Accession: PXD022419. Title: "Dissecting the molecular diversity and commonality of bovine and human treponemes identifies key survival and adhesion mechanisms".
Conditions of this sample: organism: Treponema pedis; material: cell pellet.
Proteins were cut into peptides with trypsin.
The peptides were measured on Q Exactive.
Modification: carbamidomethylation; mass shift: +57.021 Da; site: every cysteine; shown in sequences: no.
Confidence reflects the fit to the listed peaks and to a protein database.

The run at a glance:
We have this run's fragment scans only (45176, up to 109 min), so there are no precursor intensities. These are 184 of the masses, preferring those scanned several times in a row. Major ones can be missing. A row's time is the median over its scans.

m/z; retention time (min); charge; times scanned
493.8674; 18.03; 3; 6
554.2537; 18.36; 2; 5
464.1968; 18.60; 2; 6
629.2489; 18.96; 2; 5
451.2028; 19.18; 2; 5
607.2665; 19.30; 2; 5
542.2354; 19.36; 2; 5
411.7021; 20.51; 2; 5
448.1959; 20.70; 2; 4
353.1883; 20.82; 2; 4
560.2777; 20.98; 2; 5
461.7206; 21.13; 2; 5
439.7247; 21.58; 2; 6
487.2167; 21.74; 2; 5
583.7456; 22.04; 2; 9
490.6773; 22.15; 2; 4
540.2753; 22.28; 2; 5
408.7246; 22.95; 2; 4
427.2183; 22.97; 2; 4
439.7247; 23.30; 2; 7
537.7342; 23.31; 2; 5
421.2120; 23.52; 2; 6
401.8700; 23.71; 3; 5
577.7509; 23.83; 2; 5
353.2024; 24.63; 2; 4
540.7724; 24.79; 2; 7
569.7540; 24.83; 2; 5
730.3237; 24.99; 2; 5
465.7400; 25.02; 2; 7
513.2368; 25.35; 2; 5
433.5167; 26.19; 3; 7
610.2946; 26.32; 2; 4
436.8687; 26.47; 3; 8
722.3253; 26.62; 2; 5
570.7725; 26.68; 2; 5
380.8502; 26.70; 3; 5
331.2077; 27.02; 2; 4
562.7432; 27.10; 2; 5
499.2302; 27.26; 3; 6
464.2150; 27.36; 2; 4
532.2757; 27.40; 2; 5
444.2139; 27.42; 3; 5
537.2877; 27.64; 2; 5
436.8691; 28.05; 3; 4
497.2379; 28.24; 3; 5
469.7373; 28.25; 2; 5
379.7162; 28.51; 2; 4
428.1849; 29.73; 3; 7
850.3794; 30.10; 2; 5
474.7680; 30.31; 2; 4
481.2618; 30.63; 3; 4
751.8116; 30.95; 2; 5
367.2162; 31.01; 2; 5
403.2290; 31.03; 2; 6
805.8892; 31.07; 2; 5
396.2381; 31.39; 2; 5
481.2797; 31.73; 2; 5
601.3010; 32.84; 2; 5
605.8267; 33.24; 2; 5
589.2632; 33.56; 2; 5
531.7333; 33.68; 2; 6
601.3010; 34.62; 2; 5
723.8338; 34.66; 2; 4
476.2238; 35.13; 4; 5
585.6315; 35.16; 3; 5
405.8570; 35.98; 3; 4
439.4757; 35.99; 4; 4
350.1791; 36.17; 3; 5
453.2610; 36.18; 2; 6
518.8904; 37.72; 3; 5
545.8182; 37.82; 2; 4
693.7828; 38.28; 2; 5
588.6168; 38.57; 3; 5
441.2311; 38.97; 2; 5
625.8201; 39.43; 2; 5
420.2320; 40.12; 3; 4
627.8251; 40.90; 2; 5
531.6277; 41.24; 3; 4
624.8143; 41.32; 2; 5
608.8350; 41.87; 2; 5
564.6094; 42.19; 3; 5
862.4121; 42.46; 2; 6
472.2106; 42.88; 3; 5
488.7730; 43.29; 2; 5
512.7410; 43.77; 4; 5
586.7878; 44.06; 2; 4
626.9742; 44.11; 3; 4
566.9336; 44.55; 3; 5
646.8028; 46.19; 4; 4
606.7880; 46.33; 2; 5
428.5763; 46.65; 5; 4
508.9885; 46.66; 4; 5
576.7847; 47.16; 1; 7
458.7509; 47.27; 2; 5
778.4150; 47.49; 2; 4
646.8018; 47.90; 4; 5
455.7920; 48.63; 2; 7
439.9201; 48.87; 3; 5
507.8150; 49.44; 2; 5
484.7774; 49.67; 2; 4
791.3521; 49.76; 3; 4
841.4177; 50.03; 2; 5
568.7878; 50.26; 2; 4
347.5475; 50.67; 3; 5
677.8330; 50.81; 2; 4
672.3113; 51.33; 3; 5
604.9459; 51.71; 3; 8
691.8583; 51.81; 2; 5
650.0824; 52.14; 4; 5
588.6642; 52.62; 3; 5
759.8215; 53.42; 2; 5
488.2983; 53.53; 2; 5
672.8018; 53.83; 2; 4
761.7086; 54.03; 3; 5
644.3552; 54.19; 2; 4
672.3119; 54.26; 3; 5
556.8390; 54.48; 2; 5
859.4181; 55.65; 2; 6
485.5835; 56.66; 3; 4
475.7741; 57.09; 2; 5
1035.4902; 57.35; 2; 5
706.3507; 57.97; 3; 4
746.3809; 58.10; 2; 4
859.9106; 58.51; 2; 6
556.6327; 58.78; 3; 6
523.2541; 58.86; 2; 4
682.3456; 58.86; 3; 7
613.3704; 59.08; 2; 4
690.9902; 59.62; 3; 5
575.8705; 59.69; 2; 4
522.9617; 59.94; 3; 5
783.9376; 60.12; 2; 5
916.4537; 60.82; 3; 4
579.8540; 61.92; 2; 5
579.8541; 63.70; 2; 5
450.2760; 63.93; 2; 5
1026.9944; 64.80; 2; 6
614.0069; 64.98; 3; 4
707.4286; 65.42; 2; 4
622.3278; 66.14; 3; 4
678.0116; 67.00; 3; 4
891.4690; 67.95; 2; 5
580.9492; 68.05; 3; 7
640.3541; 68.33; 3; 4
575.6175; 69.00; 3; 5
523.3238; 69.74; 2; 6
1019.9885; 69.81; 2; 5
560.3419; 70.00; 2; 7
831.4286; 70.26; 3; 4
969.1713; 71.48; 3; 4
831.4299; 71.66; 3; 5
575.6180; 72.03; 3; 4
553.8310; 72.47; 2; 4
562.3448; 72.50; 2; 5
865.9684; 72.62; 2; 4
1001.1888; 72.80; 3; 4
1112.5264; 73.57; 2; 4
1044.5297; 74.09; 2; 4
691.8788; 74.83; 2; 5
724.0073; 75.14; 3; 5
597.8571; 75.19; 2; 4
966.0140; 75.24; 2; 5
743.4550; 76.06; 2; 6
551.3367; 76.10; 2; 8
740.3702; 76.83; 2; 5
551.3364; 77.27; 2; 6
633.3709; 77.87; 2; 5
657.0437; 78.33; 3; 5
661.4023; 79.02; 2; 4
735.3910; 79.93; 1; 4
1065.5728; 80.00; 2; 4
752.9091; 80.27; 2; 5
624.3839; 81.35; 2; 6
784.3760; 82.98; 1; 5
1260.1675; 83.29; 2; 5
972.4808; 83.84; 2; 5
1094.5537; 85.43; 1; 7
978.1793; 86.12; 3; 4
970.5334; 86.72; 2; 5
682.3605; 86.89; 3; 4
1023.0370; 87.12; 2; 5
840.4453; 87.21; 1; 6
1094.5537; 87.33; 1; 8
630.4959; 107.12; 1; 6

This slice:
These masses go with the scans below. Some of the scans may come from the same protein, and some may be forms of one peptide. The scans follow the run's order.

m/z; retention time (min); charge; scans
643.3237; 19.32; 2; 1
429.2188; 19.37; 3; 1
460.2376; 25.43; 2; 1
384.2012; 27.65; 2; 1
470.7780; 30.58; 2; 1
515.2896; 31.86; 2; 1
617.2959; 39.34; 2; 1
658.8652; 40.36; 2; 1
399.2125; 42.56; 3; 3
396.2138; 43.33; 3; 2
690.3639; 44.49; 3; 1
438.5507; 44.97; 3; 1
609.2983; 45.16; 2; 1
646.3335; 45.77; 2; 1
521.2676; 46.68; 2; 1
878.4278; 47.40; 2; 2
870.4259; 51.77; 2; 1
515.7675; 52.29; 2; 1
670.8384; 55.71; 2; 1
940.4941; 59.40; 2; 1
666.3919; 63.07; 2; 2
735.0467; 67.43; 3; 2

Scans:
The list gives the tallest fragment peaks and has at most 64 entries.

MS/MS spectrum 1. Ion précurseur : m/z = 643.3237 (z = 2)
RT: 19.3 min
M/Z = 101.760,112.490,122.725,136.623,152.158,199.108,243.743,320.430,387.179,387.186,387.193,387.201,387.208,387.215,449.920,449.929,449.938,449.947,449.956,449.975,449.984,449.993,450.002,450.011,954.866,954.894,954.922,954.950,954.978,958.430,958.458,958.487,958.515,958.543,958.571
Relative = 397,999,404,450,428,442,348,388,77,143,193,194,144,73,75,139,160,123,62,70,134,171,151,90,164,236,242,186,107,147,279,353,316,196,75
Plausible peptides:
#1 TPETENVKPDR	90%
Source protein: Arginine--tRNA ligase (argS, S6A824, Treponema pedis)
Fragment assignments: b2 (199.11); y8 (958.49); y3 (387.20)

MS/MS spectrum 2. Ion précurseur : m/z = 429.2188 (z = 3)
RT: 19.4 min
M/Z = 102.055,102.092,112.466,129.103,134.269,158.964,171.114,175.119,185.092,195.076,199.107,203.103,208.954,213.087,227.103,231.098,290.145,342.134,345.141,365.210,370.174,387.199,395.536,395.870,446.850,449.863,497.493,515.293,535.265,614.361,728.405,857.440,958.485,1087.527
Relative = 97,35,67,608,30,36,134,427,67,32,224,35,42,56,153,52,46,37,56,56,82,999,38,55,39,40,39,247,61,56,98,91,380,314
The same neutral mass as scan 1, at another charge and at about the same time. Recurring here: scan 1's b2, y3 and y8.
Plausible peptides:
#1 TPETENVKPDR	99%
Source protein: Arginine--tRNA ligase (argS, S6A824, Treponema pedis)
Fragment assignments: y3 (387.20); y1 (175.12); y8 (958.49); y9 (1087.53); y4 (515.29); b2 (199.11); internal-PE (227.10); a2 (171.11); y6 (728.41); E immonium (102.06); y7 (857.44); y3-NH3 (370.17); internal-PD-CO (185.09); y9-H2O 2+ (535.27); internal-PD (213.09); internal-TEN (345.14); y5 (614.36); y10 3+ M+1 (395.87); internal-ET (231.10); y2 (290.15); y10 3+ (395.54); internal-ET-CO (203.10)

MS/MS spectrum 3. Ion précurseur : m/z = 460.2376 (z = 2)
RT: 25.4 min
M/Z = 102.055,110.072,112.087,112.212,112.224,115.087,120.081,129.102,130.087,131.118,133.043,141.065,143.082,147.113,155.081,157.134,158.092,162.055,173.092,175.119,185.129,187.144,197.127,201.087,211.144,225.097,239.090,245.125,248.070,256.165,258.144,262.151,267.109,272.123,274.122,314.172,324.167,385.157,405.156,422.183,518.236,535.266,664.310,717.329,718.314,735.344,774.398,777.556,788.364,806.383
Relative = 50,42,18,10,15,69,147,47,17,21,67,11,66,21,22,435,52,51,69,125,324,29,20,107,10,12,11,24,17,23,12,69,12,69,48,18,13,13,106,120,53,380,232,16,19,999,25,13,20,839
Plausible peptides:
#1 IAAELCSR	99%
Source protein: Arginine--tRNA ligase (argS, S6A824, Treponema pedis)
Fragment assignments: y6 (735.34); y7 (806.38); a2 (157.13); y4 (535.27); b2 (185.13); y5 (664.31); y1 (175.12); y3 (422.18); internal-AE (201.09); y3-NH3 (405.16); internal-AAE (272.12); internal-AE-CO (173.09); y2 (262.15); internal-AA-CO (115.09); C(cam) immonium (133.04); internal-AA (143.08); y4-NH3 (518.24); y1-NH3 (158.09); E immonium (102.06); internal-LC (274.12); y2-NH3 (245.13); b3 (256.17); y6-NH3 (718.31); internal-AEL (314.17); R-NH3 immonium (112.09); internal-CS (248.07); y6-H2O (717.33)

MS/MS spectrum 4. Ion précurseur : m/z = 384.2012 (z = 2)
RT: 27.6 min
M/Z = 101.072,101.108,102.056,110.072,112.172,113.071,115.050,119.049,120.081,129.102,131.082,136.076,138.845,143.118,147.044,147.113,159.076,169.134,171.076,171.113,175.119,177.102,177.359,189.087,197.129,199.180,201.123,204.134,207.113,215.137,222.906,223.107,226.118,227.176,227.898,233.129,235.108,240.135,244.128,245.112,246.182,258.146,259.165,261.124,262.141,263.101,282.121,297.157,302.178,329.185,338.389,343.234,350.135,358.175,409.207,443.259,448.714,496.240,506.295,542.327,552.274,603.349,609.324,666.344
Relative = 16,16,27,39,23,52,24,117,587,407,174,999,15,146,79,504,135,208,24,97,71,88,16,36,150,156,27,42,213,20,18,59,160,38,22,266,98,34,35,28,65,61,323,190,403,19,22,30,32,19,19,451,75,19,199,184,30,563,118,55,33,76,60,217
Plausible peptides:
#1 TGISFDK	99%
Source protein: Arginine--tRNA ligase (argS, S6A824, Treponema pedis)
Fragment assignments: F immonium (120.08); y4 (496.24); y1 (147.11); y1-H2O (129.10); y2 (262.14); y6 (666.34); y3 (409.21); a2 (131.08); b2 (159.08); internal-SFD (350.14); internal-GIS (258.15); y5 (609.32); y2-H2O (244.13); internal-GIS-H2O (240.14); y2-NH3 (245.11); K immonium (101.11)

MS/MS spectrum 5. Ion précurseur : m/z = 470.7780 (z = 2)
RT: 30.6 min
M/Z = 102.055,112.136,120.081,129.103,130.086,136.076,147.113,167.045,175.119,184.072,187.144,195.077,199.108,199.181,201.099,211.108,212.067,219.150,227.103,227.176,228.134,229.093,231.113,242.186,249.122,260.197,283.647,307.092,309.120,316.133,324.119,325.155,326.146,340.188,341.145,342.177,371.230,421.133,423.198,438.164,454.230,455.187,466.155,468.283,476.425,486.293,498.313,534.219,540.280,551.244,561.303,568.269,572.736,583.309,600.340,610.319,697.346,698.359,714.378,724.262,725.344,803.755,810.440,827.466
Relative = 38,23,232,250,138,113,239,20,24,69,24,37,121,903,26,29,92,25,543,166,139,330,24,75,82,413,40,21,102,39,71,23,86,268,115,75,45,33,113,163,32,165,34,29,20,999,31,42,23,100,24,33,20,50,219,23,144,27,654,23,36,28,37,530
Plausible peptides:
#1 ILNNPELK	98%
Source protein: Arginine--tRNA ligase (argS, S6A824, Treponema pedis)
Fragment assignments: y4 (486.29); a2 (199.18); y6 (714.38); internal-PE (227.10); y7 (827.47); y2 (260.20); internal-NN (229.09); internal-PEL (340.19); y1-H2O (129.10); y1 (147.11); y5 (600.34); b2 (227.18); internal-NNPE (455.19); y6-NH3 (697.35); internal-LN (228.13); y1-NH3 (130.09); internal-PE-CO (199.11); internal-NPE (341.15); internal-NNP (326.15); y2-H2O (242.19); internal-LNN (342.18); y5-NH3 (583.31); y3-H2O (371.23); E immonium (102.06); y7-NH3 (810.44); internal-NPEL (454.23); y4-H2O (468.28); internal-NN-CO (201.10)

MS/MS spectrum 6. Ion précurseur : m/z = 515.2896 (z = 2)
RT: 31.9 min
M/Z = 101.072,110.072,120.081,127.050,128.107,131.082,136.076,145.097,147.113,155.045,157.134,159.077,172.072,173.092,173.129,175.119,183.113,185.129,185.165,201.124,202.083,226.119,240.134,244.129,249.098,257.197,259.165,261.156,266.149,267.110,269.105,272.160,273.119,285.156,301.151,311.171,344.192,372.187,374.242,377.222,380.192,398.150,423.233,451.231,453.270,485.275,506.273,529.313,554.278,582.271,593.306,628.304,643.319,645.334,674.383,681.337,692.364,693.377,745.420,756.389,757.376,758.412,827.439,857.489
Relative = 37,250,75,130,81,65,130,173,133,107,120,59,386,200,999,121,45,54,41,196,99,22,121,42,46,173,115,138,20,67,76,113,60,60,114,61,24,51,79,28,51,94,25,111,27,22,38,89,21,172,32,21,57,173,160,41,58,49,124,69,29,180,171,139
Plausible peptides:
#1 GNLASNVLNK	99%
Source protein: Arginine--tRNA ligase (argS, S6A824, Treponema pedis)
Fragment assignments: b2 (172.07); y6 (674.38); y2 (261.16); y1 (147.11); y7 (745.42); b2-NH3 (155.05); y3 (374.24); b3 (285.16); y2-NH3 (244.13)

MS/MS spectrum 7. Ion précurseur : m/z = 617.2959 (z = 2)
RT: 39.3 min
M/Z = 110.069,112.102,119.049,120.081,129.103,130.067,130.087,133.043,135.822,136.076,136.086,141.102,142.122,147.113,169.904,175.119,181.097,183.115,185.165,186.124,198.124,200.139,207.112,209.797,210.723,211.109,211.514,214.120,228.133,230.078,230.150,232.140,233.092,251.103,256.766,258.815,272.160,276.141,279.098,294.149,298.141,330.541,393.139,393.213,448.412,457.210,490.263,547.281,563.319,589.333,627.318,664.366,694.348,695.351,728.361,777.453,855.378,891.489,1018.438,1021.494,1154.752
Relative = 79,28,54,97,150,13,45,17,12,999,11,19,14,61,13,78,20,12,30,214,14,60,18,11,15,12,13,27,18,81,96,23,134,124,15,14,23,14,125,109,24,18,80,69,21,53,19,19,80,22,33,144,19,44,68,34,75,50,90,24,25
Plausible peptides:
#1 YDNLTGLYM[Oxidation]K	99%
Source protein: Histidine--tRNA ligase (hisS, A0AA87NP12, Treponema medium)
Fragment assignments: Y immonium (136.08); y1-H2O (129.10); y6-CH4SO (664.37); b2 (279.10); a2 (251.10); y2 (294.15); y2-CH4SO (230.15); internal-DN (230.08); b3 (393.14); y5-CH4SO (563.32); y3-CH4SO (393.21); y6 (728.36); y1 (147.11); internal-NL-CO (200.14); y3 (457.21); y8-CH4SO (891.49); y1-NH3 (130.09); y7-CH4SO (777.45); y5 (627.32); internal-LTG (272.16); internal-NL (228.13)

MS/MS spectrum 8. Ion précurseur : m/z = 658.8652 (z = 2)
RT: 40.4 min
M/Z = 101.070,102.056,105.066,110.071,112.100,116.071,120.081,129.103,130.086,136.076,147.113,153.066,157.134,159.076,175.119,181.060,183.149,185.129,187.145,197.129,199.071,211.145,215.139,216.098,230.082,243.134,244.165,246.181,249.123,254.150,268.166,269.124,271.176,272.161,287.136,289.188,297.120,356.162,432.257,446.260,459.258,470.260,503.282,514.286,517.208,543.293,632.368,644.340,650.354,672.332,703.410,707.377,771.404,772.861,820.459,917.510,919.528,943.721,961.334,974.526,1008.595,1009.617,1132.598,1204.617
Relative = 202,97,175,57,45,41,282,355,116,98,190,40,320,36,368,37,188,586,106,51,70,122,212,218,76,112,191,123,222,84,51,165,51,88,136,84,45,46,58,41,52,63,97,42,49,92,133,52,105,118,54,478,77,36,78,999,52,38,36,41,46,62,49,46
Plausible peptides:
#1 IASQPIGFGAEVK	99%
Source protein: ATP-dependent Clp protease ATP-binding subunit ClpX (clpX, S5ZZC3, Treponema pedis)
Fragment assignments: y9 (917.51); b2 (185.13); y7 (707.38); y1-H2O (129.10); a2 (157.13); F immonium (120.08); internal-SQ (216.10); Q immonium (101.07); a3 (244.17); y1 (147.11); internal-PI-CO (183.15); internal-ASQ-H2O (269.12); internal-ASQ (287.14); y2 (246.18); internal-PI (211.15); y1-NH3 (130.09); y6 (650.35); E immonium (102.06); y5 (503.28); internal-PIGFGA (543.29); b3 (272.16); b3-H2O (254.15); y8 (820.46); y9 2+ (459.26); internal-PIG (268.17); y11 (1132.60); y10-H2O 2+ (514.29); y4 (446.26); internal-AS (159.08)

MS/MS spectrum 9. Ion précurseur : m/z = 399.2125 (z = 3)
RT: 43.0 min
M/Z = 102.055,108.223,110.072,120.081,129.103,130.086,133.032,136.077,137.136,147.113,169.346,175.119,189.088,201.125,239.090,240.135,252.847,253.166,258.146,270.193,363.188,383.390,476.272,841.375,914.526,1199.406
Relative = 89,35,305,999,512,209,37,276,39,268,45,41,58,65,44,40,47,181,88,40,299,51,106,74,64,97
Plausible peptides: unassigned

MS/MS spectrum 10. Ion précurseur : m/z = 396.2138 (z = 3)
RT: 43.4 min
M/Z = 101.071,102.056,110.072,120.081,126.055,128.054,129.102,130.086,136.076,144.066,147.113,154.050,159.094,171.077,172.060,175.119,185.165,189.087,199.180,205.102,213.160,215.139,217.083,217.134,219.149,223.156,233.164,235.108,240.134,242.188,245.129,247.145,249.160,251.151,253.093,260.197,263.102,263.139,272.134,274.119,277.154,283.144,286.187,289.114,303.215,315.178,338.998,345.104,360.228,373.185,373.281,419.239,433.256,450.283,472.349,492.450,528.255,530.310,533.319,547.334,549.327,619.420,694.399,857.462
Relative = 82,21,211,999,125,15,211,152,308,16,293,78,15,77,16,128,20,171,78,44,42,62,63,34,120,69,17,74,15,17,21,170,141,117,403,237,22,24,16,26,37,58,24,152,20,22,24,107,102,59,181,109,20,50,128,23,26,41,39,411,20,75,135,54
Plausible peptides:
#1 SEIYFPFKR	50%
#2 SELYFPFKR	50%
Source protein: Histidine--tRNA ligase (hisS, A0AA87NP12, Treponema medium)
Fragment assignments for the first candidate: F immonium (120.08); y4 (547.33); Y immonium (136.08); a2 (189.09); y5 (694.40); y1 (175.12); b2 (217.08); y6 (857.46); y3 (450.28); y4-NH3 (530.31); y3-NH3 2+ (217.13); y2-NH3 (286.19); E immonium (102.06); y3-NH3 (433.26); y2 (303.22)

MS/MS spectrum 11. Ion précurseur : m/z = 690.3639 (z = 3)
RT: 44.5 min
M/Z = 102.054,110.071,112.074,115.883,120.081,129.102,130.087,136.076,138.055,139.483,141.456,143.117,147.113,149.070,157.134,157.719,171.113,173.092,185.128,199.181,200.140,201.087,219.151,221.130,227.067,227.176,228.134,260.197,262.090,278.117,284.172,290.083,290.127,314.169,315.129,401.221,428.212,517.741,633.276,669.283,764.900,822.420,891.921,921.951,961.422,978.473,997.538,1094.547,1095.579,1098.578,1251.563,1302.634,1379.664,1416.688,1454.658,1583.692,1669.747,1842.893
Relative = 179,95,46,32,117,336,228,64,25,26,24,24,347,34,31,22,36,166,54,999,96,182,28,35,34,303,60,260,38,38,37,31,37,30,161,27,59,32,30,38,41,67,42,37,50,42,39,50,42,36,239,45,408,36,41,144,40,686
Plausible peptides:
#1 IIAENLNAIRPDACEEIK	65%
Source protein: Arginine--tRNA ligase (argS, S6A824, Treponema pedis), if the peptide is right
Fragment assignments: a2 (199.18); y16 (1842.89); y1 (147.11); y1-H2O (129.10); b2 (227.18); y2 (260.20); y1-NH3 (130.09); internal-AE (201.09); E immonium (102.05); internal-AE-CO (173.09); internal-AEN (315.13); internal-NL-CO (200.14); b8-NH3 (822.42); internal-NL (228.13); internal-IAEN (428.21); internal-IA (185.13); y8 (961.42); y13 2+ (764.90); y16 2+ (921.95); internal-IA-CO (157.13); internal-CE (290.08); internal-IAE (314.17)

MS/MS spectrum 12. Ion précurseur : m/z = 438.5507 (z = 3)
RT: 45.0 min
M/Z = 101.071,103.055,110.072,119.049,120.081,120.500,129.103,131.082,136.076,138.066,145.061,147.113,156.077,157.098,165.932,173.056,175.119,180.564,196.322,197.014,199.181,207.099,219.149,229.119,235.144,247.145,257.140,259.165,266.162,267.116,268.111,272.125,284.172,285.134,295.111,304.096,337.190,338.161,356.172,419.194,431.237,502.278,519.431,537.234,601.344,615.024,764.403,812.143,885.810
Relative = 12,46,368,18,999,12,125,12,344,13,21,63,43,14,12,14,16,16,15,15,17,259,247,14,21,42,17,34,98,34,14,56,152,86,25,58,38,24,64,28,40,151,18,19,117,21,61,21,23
Plausible peptides:
#1 FVGDMYVAFHK	99%
Source protein: Arginine--tRNA ligase (argS, S6A824, Treponema pedis)
Fragment assignments: F immonium (120.08); H immonium (110.07); Y immonium (136.08); a2 (219.15); y2 (284.17); y4 (502.28); y1-H2O (129.10); y5 (601.34); y2-H2O (266.16); internal-FH (285.13); internal-AFH (356.17); y1 (147.11); y6 (764.40); internal-GDM (304.10); internal-VGD (272.13); b2 (247.15); y3 (431.24); internal-MY-CO (267.12); b4 (419.19); internal-MY (295.11); internal-GD-CO (145.06); internal-FH-CO (257.14); internal-VG (157.10); internal-GD (173.06)

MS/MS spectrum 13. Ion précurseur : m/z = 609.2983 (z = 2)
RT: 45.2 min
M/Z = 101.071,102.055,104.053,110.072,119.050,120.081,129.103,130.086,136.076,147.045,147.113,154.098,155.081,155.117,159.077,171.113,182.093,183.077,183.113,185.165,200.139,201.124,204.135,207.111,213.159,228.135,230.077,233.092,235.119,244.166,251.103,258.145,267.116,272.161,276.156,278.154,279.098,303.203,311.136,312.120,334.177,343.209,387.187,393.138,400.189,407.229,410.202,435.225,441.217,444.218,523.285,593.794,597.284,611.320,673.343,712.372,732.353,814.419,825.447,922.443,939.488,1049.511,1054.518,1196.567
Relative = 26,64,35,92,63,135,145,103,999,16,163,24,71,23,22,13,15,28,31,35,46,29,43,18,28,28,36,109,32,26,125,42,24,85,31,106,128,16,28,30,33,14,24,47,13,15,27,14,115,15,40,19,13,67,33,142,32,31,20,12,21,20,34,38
Against scan 7, the neutral mass is about 16.00 Da lighter. Shared peaks include that scan's b2, b3 and y1. Shifted by that mass: scan 7's y2 to 278.15, y3 to 441.22, y5 to 611.32, y6 to 712.37.
Plausible peptides:
#1 YDNLTGLYMK	99%
Source protein: Histidine--tRNA ligase (hisS, A0AA87NP12, Treponema medium)
Fragment assignments: Y immonium (136.08); y1 (147.11); y1-H2O (129.10); y6 (712.37); b2 (279.10); a2 (251.10); y3 (441.22); y2 (278.15); y1-NH3 (130.09); internal-LTG (272.16); y5 (611.32); b3 (393.14); internal-NL-CO (200.14); internal-DN (230.08); M immonium (104.05); y9 (1054.52); internal-GLY (334.18); internal-NL (228.14); internal-TG (159.08); y8 (939.49); y7 (825.45); internal-TGLY (435.23); internal-GL (171.11); b8-H2O (922.44)

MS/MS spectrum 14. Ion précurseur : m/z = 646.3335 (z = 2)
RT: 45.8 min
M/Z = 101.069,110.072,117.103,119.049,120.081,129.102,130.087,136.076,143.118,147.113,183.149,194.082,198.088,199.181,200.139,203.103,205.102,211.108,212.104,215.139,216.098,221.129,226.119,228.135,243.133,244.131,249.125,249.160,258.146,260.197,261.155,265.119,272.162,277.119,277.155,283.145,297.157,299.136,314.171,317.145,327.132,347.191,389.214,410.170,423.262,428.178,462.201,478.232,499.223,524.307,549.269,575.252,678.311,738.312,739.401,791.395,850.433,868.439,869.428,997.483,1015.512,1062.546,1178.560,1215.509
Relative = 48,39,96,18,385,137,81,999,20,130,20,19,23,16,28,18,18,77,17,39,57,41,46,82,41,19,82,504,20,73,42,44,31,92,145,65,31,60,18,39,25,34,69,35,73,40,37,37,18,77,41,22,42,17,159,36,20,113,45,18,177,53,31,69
Plausible peptides:
#1 LYFESQTYLK	99%
Source protein: Arginine--tRNA ligase (argS, S6A824, Treponema pedis)
Fragment assignments: Y immonium (136.08); a2 (249.16); F immonium (120.08); y8 (1015.51); y6 (739.40); b2 (277.16); y1-H2O (129.10); y1 (147.11); y7 (868.44); internal-FE (277.12); internal-FE-CO (249.13); y1-NH3 (130.09); y4 (524.31); y3 (423.26); y2 (260.20); internal-SQT-H2O (299.14); internal-SQ (216.10); internal-TY (265.12); internal-SQT (317.15); y9 (1178.56); internal-SQ-H2O (198.09); y7-H2O (850.43)
Apparently also in the isolation window: VQSALLEAMAEK [z=2] - b2 (228.14); y3 (347.19); y4 (478.23); y5 (549.27); y6 (678.31); y7 (791.40); y10 (1062.55)

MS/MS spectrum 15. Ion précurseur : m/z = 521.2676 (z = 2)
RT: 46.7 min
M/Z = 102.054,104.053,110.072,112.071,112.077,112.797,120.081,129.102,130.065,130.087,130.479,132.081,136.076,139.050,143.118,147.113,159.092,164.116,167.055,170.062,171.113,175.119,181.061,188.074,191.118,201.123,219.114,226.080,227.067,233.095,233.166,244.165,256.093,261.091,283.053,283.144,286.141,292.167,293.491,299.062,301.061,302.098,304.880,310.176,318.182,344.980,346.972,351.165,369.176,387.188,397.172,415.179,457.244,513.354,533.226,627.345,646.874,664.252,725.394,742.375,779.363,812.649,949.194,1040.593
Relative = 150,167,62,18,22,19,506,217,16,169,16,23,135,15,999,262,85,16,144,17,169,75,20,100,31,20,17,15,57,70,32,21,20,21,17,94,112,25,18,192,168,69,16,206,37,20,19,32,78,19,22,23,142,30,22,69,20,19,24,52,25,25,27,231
Plausible peptides:
#1 GLEDGIFYK	99%
Source protein: Arginine--tRNA ligase (argS, S6A824, Treponema pedis)
Fragment assignments: a2 (143.12); F immonium (120.08); y1 (147.11); y1-H2O (129.10); y2 (310.18); y1-NH3 (130.09); b2 (171.11); E immonium (102.05); y3 (457.24); Y immonium (136.08); internal-DGI (286.14); y5 (627.35); internal-EDG (302.10); y6 (742.38); internal-GIF (318.18); y2-H2O (292.17); b4 (415.18); b4-H2O (397.17); a4 (387.19)

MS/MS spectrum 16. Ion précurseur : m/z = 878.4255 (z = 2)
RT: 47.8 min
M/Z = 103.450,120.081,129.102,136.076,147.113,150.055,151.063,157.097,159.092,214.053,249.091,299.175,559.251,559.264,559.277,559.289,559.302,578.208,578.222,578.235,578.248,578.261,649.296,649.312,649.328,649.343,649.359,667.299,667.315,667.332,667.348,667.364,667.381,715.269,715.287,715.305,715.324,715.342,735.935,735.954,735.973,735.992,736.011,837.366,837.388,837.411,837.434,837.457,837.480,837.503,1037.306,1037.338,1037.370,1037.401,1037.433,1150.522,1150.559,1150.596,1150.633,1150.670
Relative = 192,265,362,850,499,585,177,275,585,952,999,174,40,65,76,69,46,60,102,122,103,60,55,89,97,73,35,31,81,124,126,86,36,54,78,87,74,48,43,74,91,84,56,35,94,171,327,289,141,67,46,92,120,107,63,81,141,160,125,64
Plausible peptides:
#1 TM[Oxidation]NGWAIEGIQQTYK	90%
Source protein: Arginine--tRNA ligase (argS, S6A824, Treponema pedis)
Fragment assignments: b2 (249.09); Y immonium (136.08); W immonium (159.09); y1 (147.11); y1-H2O (129.10); y7 (837.46); internal-GIQ (299.18); y10 (1150.60); y5 (667.35); y5-H2O (649.33)

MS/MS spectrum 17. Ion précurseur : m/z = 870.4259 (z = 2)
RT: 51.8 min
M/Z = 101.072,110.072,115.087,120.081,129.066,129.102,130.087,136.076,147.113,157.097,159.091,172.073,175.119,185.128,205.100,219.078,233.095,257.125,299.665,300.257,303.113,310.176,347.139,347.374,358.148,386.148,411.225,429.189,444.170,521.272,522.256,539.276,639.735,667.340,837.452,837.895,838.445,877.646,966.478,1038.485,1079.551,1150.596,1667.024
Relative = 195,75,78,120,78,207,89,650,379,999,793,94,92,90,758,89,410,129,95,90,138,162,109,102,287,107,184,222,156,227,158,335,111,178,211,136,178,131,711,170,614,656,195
Relative to scan 16, the neutral mass is about 16.00 Da lighter. Shared peaks include scan 16's y1, y5, y7 and y10. Moved by the same mass: that scan's b2 to 233.10.
Plausible peptides:
#1 TMNGWAIEGIQQTYK	99%
Source protein: Arginine--tRNA ligase (argS, S6A824, Treponema pedis)
Fragment assignments: W immonium (159.09); a2 (205.10); y8 (966.48); y10 (1150.60); Y immonium (136.08); b2 (233.10); y1 (147.11); y4 (539.28); internal-NGW (358.15); y4-H2O (521.27); internal-NGWA (429.19); y7 (837.45); y1-H2O (129.10); Q immonium (101.07); y3 (411.23); y5 (667.34); y2 (310.18); y4-NH3 (522.26); internal-MNG (303.11); internal-QQ (257.13); b3 (347.14); b4-H2O (386.15); internal-NG (172.07); internal-AI (185.13); y1-NH3 (130.09)

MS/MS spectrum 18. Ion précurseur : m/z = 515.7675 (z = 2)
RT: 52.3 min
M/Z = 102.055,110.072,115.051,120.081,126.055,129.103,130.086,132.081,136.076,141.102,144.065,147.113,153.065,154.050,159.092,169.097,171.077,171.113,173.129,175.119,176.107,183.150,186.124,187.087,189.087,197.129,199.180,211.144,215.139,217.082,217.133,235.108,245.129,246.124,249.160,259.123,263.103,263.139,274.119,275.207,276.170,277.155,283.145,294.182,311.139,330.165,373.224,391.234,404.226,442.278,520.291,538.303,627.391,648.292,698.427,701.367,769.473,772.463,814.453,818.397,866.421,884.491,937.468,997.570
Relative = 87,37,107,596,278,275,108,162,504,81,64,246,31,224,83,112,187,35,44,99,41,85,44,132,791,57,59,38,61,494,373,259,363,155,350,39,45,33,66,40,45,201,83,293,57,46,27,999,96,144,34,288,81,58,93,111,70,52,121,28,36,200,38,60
Plausible peptides:
#1 SEIYFPFK	50%
#2 SELYFPFK	50%
Source protein: Histidine--tRNA ligase (hisS, A0AA87NP12, Treponema medium)
Fragment assignments for the first candidate: y3 (391.23); a2 (189.09); F immonium (120.08); Y immonium (136.08); b2 (217.08); internal-FP-CO (217.13); internal-FP (245.13); y2 (294.18); y4 (538.30); y1-H2O (129.10); y1 (147.11); y2-NH3 (277.16); y6 (814.45); y5 (701.37); y1-NH3 (130.09); E immonium (102.06); internal-YF-CO (283.15); internal-YF (311.14); b3 (330.17); y2-H2O (276.17); y4-H2O (520.29); y3-H2O (373.22)
Apparently also in the isolation window: SWYLIDAAGKPLGR [z=3] - y1 (175.12); b2 (274.12); y4 (442.28); y6 (627.39); y7 (698.43); y8 (769.47); y9 (884.49)

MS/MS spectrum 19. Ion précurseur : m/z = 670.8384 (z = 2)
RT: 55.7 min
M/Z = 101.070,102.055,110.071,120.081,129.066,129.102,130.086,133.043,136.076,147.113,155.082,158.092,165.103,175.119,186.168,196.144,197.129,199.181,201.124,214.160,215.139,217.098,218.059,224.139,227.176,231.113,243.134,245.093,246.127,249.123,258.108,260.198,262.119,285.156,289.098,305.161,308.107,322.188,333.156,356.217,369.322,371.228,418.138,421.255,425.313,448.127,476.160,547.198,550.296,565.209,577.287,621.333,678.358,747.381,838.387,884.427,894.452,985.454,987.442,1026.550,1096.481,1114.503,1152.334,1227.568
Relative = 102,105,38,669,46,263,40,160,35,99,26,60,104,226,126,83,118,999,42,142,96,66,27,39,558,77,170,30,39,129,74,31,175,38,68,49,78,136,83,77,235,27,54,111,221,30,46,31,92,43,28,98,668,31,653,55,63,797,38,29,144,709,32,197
Plausible peptides:
#1 ILEFCGAEVFR	99%
Source protein: Arginine--tRNA ligase (argS, S6A824, Treponema pedis)
Fragment assignments: a2 (199.18); y8 (985.45); y9 (1114.50); F immonium (120.08); y6 (678.36); y7 (838.39); b2 (227.18); y1 (175.12); y10 (1227.57); internal-LE (243.13); C(cam) immonium (133.04); y9-H2O (1096.48); y2 (322.19); y3 (421.26); E immonium (102.06); internal-GA-CO (101.07); y5 (621.33); internal-LE-CO (215.14); y4 (550.30); internal-FC (308.11); b3 (356.22); internal-GAE (258.11); internal-CGA (289.10); y1-NH3 (158.09); internal-CGAE (418.14); y2-NH3 (305.16); internal-GA (129.07); internal-CG (218.06)

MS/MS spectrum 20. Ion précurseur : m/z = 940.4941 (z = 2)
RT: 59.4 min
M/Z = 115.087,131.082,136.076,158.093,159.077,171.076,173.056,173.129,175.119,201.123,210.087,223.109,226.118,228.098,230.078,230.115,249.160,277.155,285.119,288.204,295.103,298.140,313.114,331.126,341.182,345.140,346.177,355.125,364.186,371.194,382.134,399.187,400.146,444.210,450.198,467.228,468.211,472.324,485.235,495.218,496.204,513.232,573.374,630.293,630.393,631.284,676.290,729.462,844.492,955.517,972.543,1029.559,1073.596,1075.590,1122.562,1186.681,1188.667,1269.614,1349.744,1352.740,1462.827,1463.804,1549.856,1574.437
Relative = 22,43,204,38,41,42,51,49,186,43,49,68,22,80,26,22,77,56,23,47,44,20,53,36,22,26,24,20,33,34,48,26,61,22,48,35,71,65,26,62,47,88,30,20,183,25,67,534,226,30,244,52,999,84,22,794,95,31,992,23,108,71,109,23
Plausible peptides:
#1 GDGTSLYITQDVGTAILR	99%
Source protein: Arginine--tRNA ligase (argS, S6A824, Treponema pedis)
Fragment assignments: y10 (1073.60); y12 (1349.74); y11 (1186.68); y7 (729.46); y9 (972.54); y8 (844.49); Y immonium (136.08); y1 (175.12); y6 (630.39); y14 (1549.86); y13 (1462.83); b6-H2O (513.23); internal-LY-CO (249.16); b7-H2O (676.29); y4 (472.32); b5-H2O (400.15); internal-LY (277.16); b4-H2O (313.11); b2 (173.06); internal-SL-CO (173.13); y2 (288.20); internal-SL (201.12); internal-GT-CO (131.08); internal-GT (159.08); y1-NH3 (158.09); b4 (331.13); internal-SLY (364.19); y5 (573.37); y9-NH3 (955.52); internal-TQD (345.14); b3 (230.08); internal-SLY-H2O (346.18); internal-TQ (230.12); internal-TQDV (444.21)

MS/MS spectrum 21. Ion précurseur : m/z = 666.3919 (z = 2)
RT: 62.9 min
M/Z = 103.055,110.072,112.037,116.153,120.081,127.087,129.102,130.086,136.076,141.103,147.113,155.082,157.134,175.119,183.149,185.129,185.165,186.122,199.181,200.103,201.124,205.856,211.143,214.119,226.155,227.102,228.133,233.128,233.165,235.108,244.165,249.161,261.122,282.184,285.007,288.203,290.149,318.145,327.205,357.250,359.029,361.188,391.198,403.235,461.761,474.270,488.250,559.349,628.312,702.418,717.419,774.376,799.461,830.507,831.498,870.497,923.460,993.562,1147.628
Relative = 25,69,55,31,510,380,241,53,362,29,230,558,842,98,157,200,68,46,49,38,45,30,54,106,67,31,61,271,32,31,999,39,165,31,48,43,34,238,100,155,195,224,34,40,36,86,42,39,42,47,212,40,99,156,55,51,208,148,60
Plausible peptides:
#1 AIGPYLNVFLPK	99%
Source protein: Arginine--tRNA ligase (argS, S6A824, Treponema pedis)
Fragment assignments: y2 (244.17); a2 (157.13); internal-GP (155.08); F immonium (120.08); internal-GP-CO (127.09); Y immonium (136.08); internal-PY-CO (233.13); y1-H2O (129.10); internal-GPY (318.15); y1 (147.11); internal-NVF (361.19); b2 (185.13); internal-PY (261.12); internal-LP-CO (183.15); y7 (830.51); y3 (357.25); internal-NV (214.12); internal-LNV (327.21); internal-LNVF (474.27); y2-H2O (226.16); internal-LN (228.13); internal-LP (211.14); y1-NH3 (130.09); internal-NV-CO (186.12); internal-PYLN (488.25); internal-YLN (391.20)

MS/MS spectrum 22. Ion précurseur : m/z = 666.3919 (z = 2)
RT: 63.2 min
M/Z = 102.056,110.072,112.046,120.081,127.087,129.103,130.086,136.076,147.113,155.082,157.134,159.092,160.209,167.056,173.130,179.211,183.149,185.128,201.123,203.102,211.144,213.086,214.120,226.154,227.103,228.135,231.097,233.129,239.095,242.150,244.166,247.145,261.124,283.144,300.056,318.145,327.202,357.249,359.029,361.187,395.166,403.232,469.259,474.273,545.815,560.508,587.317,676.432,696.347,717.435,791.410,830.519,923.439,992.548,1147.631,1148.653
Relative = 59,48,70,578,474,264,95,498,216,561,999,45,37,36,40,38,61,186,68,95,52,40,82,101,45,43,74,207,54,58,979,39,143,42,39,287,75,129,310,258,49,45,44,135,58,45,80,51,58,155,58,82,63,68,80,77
Same precursor as scan 21 and at about the same time. Shared peaks include scan 21's b2, y1, y2, y3 and y7.
Plausible peptides:
#1 AIGPYLNVFLPK	99%
Source protein: Arginine--tRNA ligase (argS, S6A824, Treponema pedis)
Fragment assignments: a2 (157.13); y2 (244.17); F immonium (120.08); internal-GP (155.08); Y immonium (136.08); internal-GP-CO (127.09); internal-GPY (318.15); y1-H2O (129.10); internal-NVF (361.19); y1 (147.11); internal-PY-CO (233.13); b2 (185.13); y6 (717.44); internal-PY (261.12); internal-LNVF (474.27); y3 (357.25); y2-H2O (226.15); y1-NH3 (130.09); y7 (830.52); internal-NV (214.12); internal-PYLNV (587.32); internal-LNV (327.20); internal-LP-CO (183.15); b3 (242.15); y9 2+ (545.82); internal-LP (211.14); internal-LN (228.14); internal-VF (247.15)

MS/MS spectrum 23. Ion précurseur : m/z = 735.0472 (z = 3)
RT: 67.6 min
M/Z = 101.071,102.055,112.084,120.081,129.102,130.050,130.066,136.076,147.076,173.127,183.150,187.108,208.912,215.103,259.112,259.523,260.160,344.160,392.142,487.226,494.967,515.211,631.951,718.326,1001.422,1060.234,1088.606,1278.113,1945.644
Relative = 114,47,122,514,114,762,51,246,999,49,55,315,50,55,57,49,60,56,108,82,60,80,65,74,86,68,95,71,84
Plausible peptides: no reliable match

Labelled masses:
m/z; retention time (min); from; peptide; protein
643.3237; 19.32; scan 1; TPETENVKPDR; argS
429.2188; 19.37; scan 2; TPETENVKPDR; argS
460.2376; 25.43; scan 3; IAAELCSR; argS
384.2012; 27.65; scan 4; TGISFDK; argS
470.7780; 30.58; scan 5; ILNNPELK; argS
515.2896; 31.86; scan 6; GNLASNVLNK; argS
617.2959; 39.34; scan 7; YDNLTGLYM[Oxidation]K; hisS
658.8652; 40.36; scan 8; IASQPIGFGAEVK; clpX
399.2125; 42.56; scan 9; unknown; -
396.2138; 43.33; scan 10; SEIYFPFKR (I or L uncertain); hisS
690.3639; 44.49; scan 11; IIAENLNAIRPDACEEIK (uncertain); argS, if the peptide is right
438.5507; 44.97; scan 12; FVGDMYVAFHK; argS
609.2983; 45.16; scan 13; YDNLTGLYMK; hisS
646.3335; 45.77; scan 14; LYFESQTYLK; argS
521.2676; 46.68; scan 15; GLEDGIFYK; argS
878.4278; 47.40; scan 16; TM[Oxidation]NGWAIEGIQQTYK; argS
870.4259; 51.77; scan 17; TMNGWAIEGIQQTYK; argS
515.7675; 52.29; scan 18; SEIYFPFK (I or L uncertain); hisS
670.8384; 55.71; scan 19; ILEFCGAEVFR; argS
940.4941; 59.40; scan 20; GDGTSLYITQDVGTAILR; argS
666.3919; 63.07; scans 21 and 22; AIGPYLNVFLPK; argS
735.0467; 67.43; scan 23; unknown; -

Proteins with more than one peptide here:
- Scans 1, 2, 3, 4, 5, 6, 12, 14, 15, 16, 17, 19, 20, 21 and 22: 12 peptides of Arginine--tRNA ligase (argS, S6A824, Treponema pedis). These scans cover residues 63-78, 85-106, 155-165, 191-212, 246-260, 262-278, 286-294 and 317-334 of its 590 residues. Scan 11 may belong here too.
- Scans 7, 10, 13 and 18: 3 peptides of Histidine--tRNA ligase (hisS, A0AA87NP12, Treponema medium). These scans cover residues 104-112 and 311-320 of its 465 residues.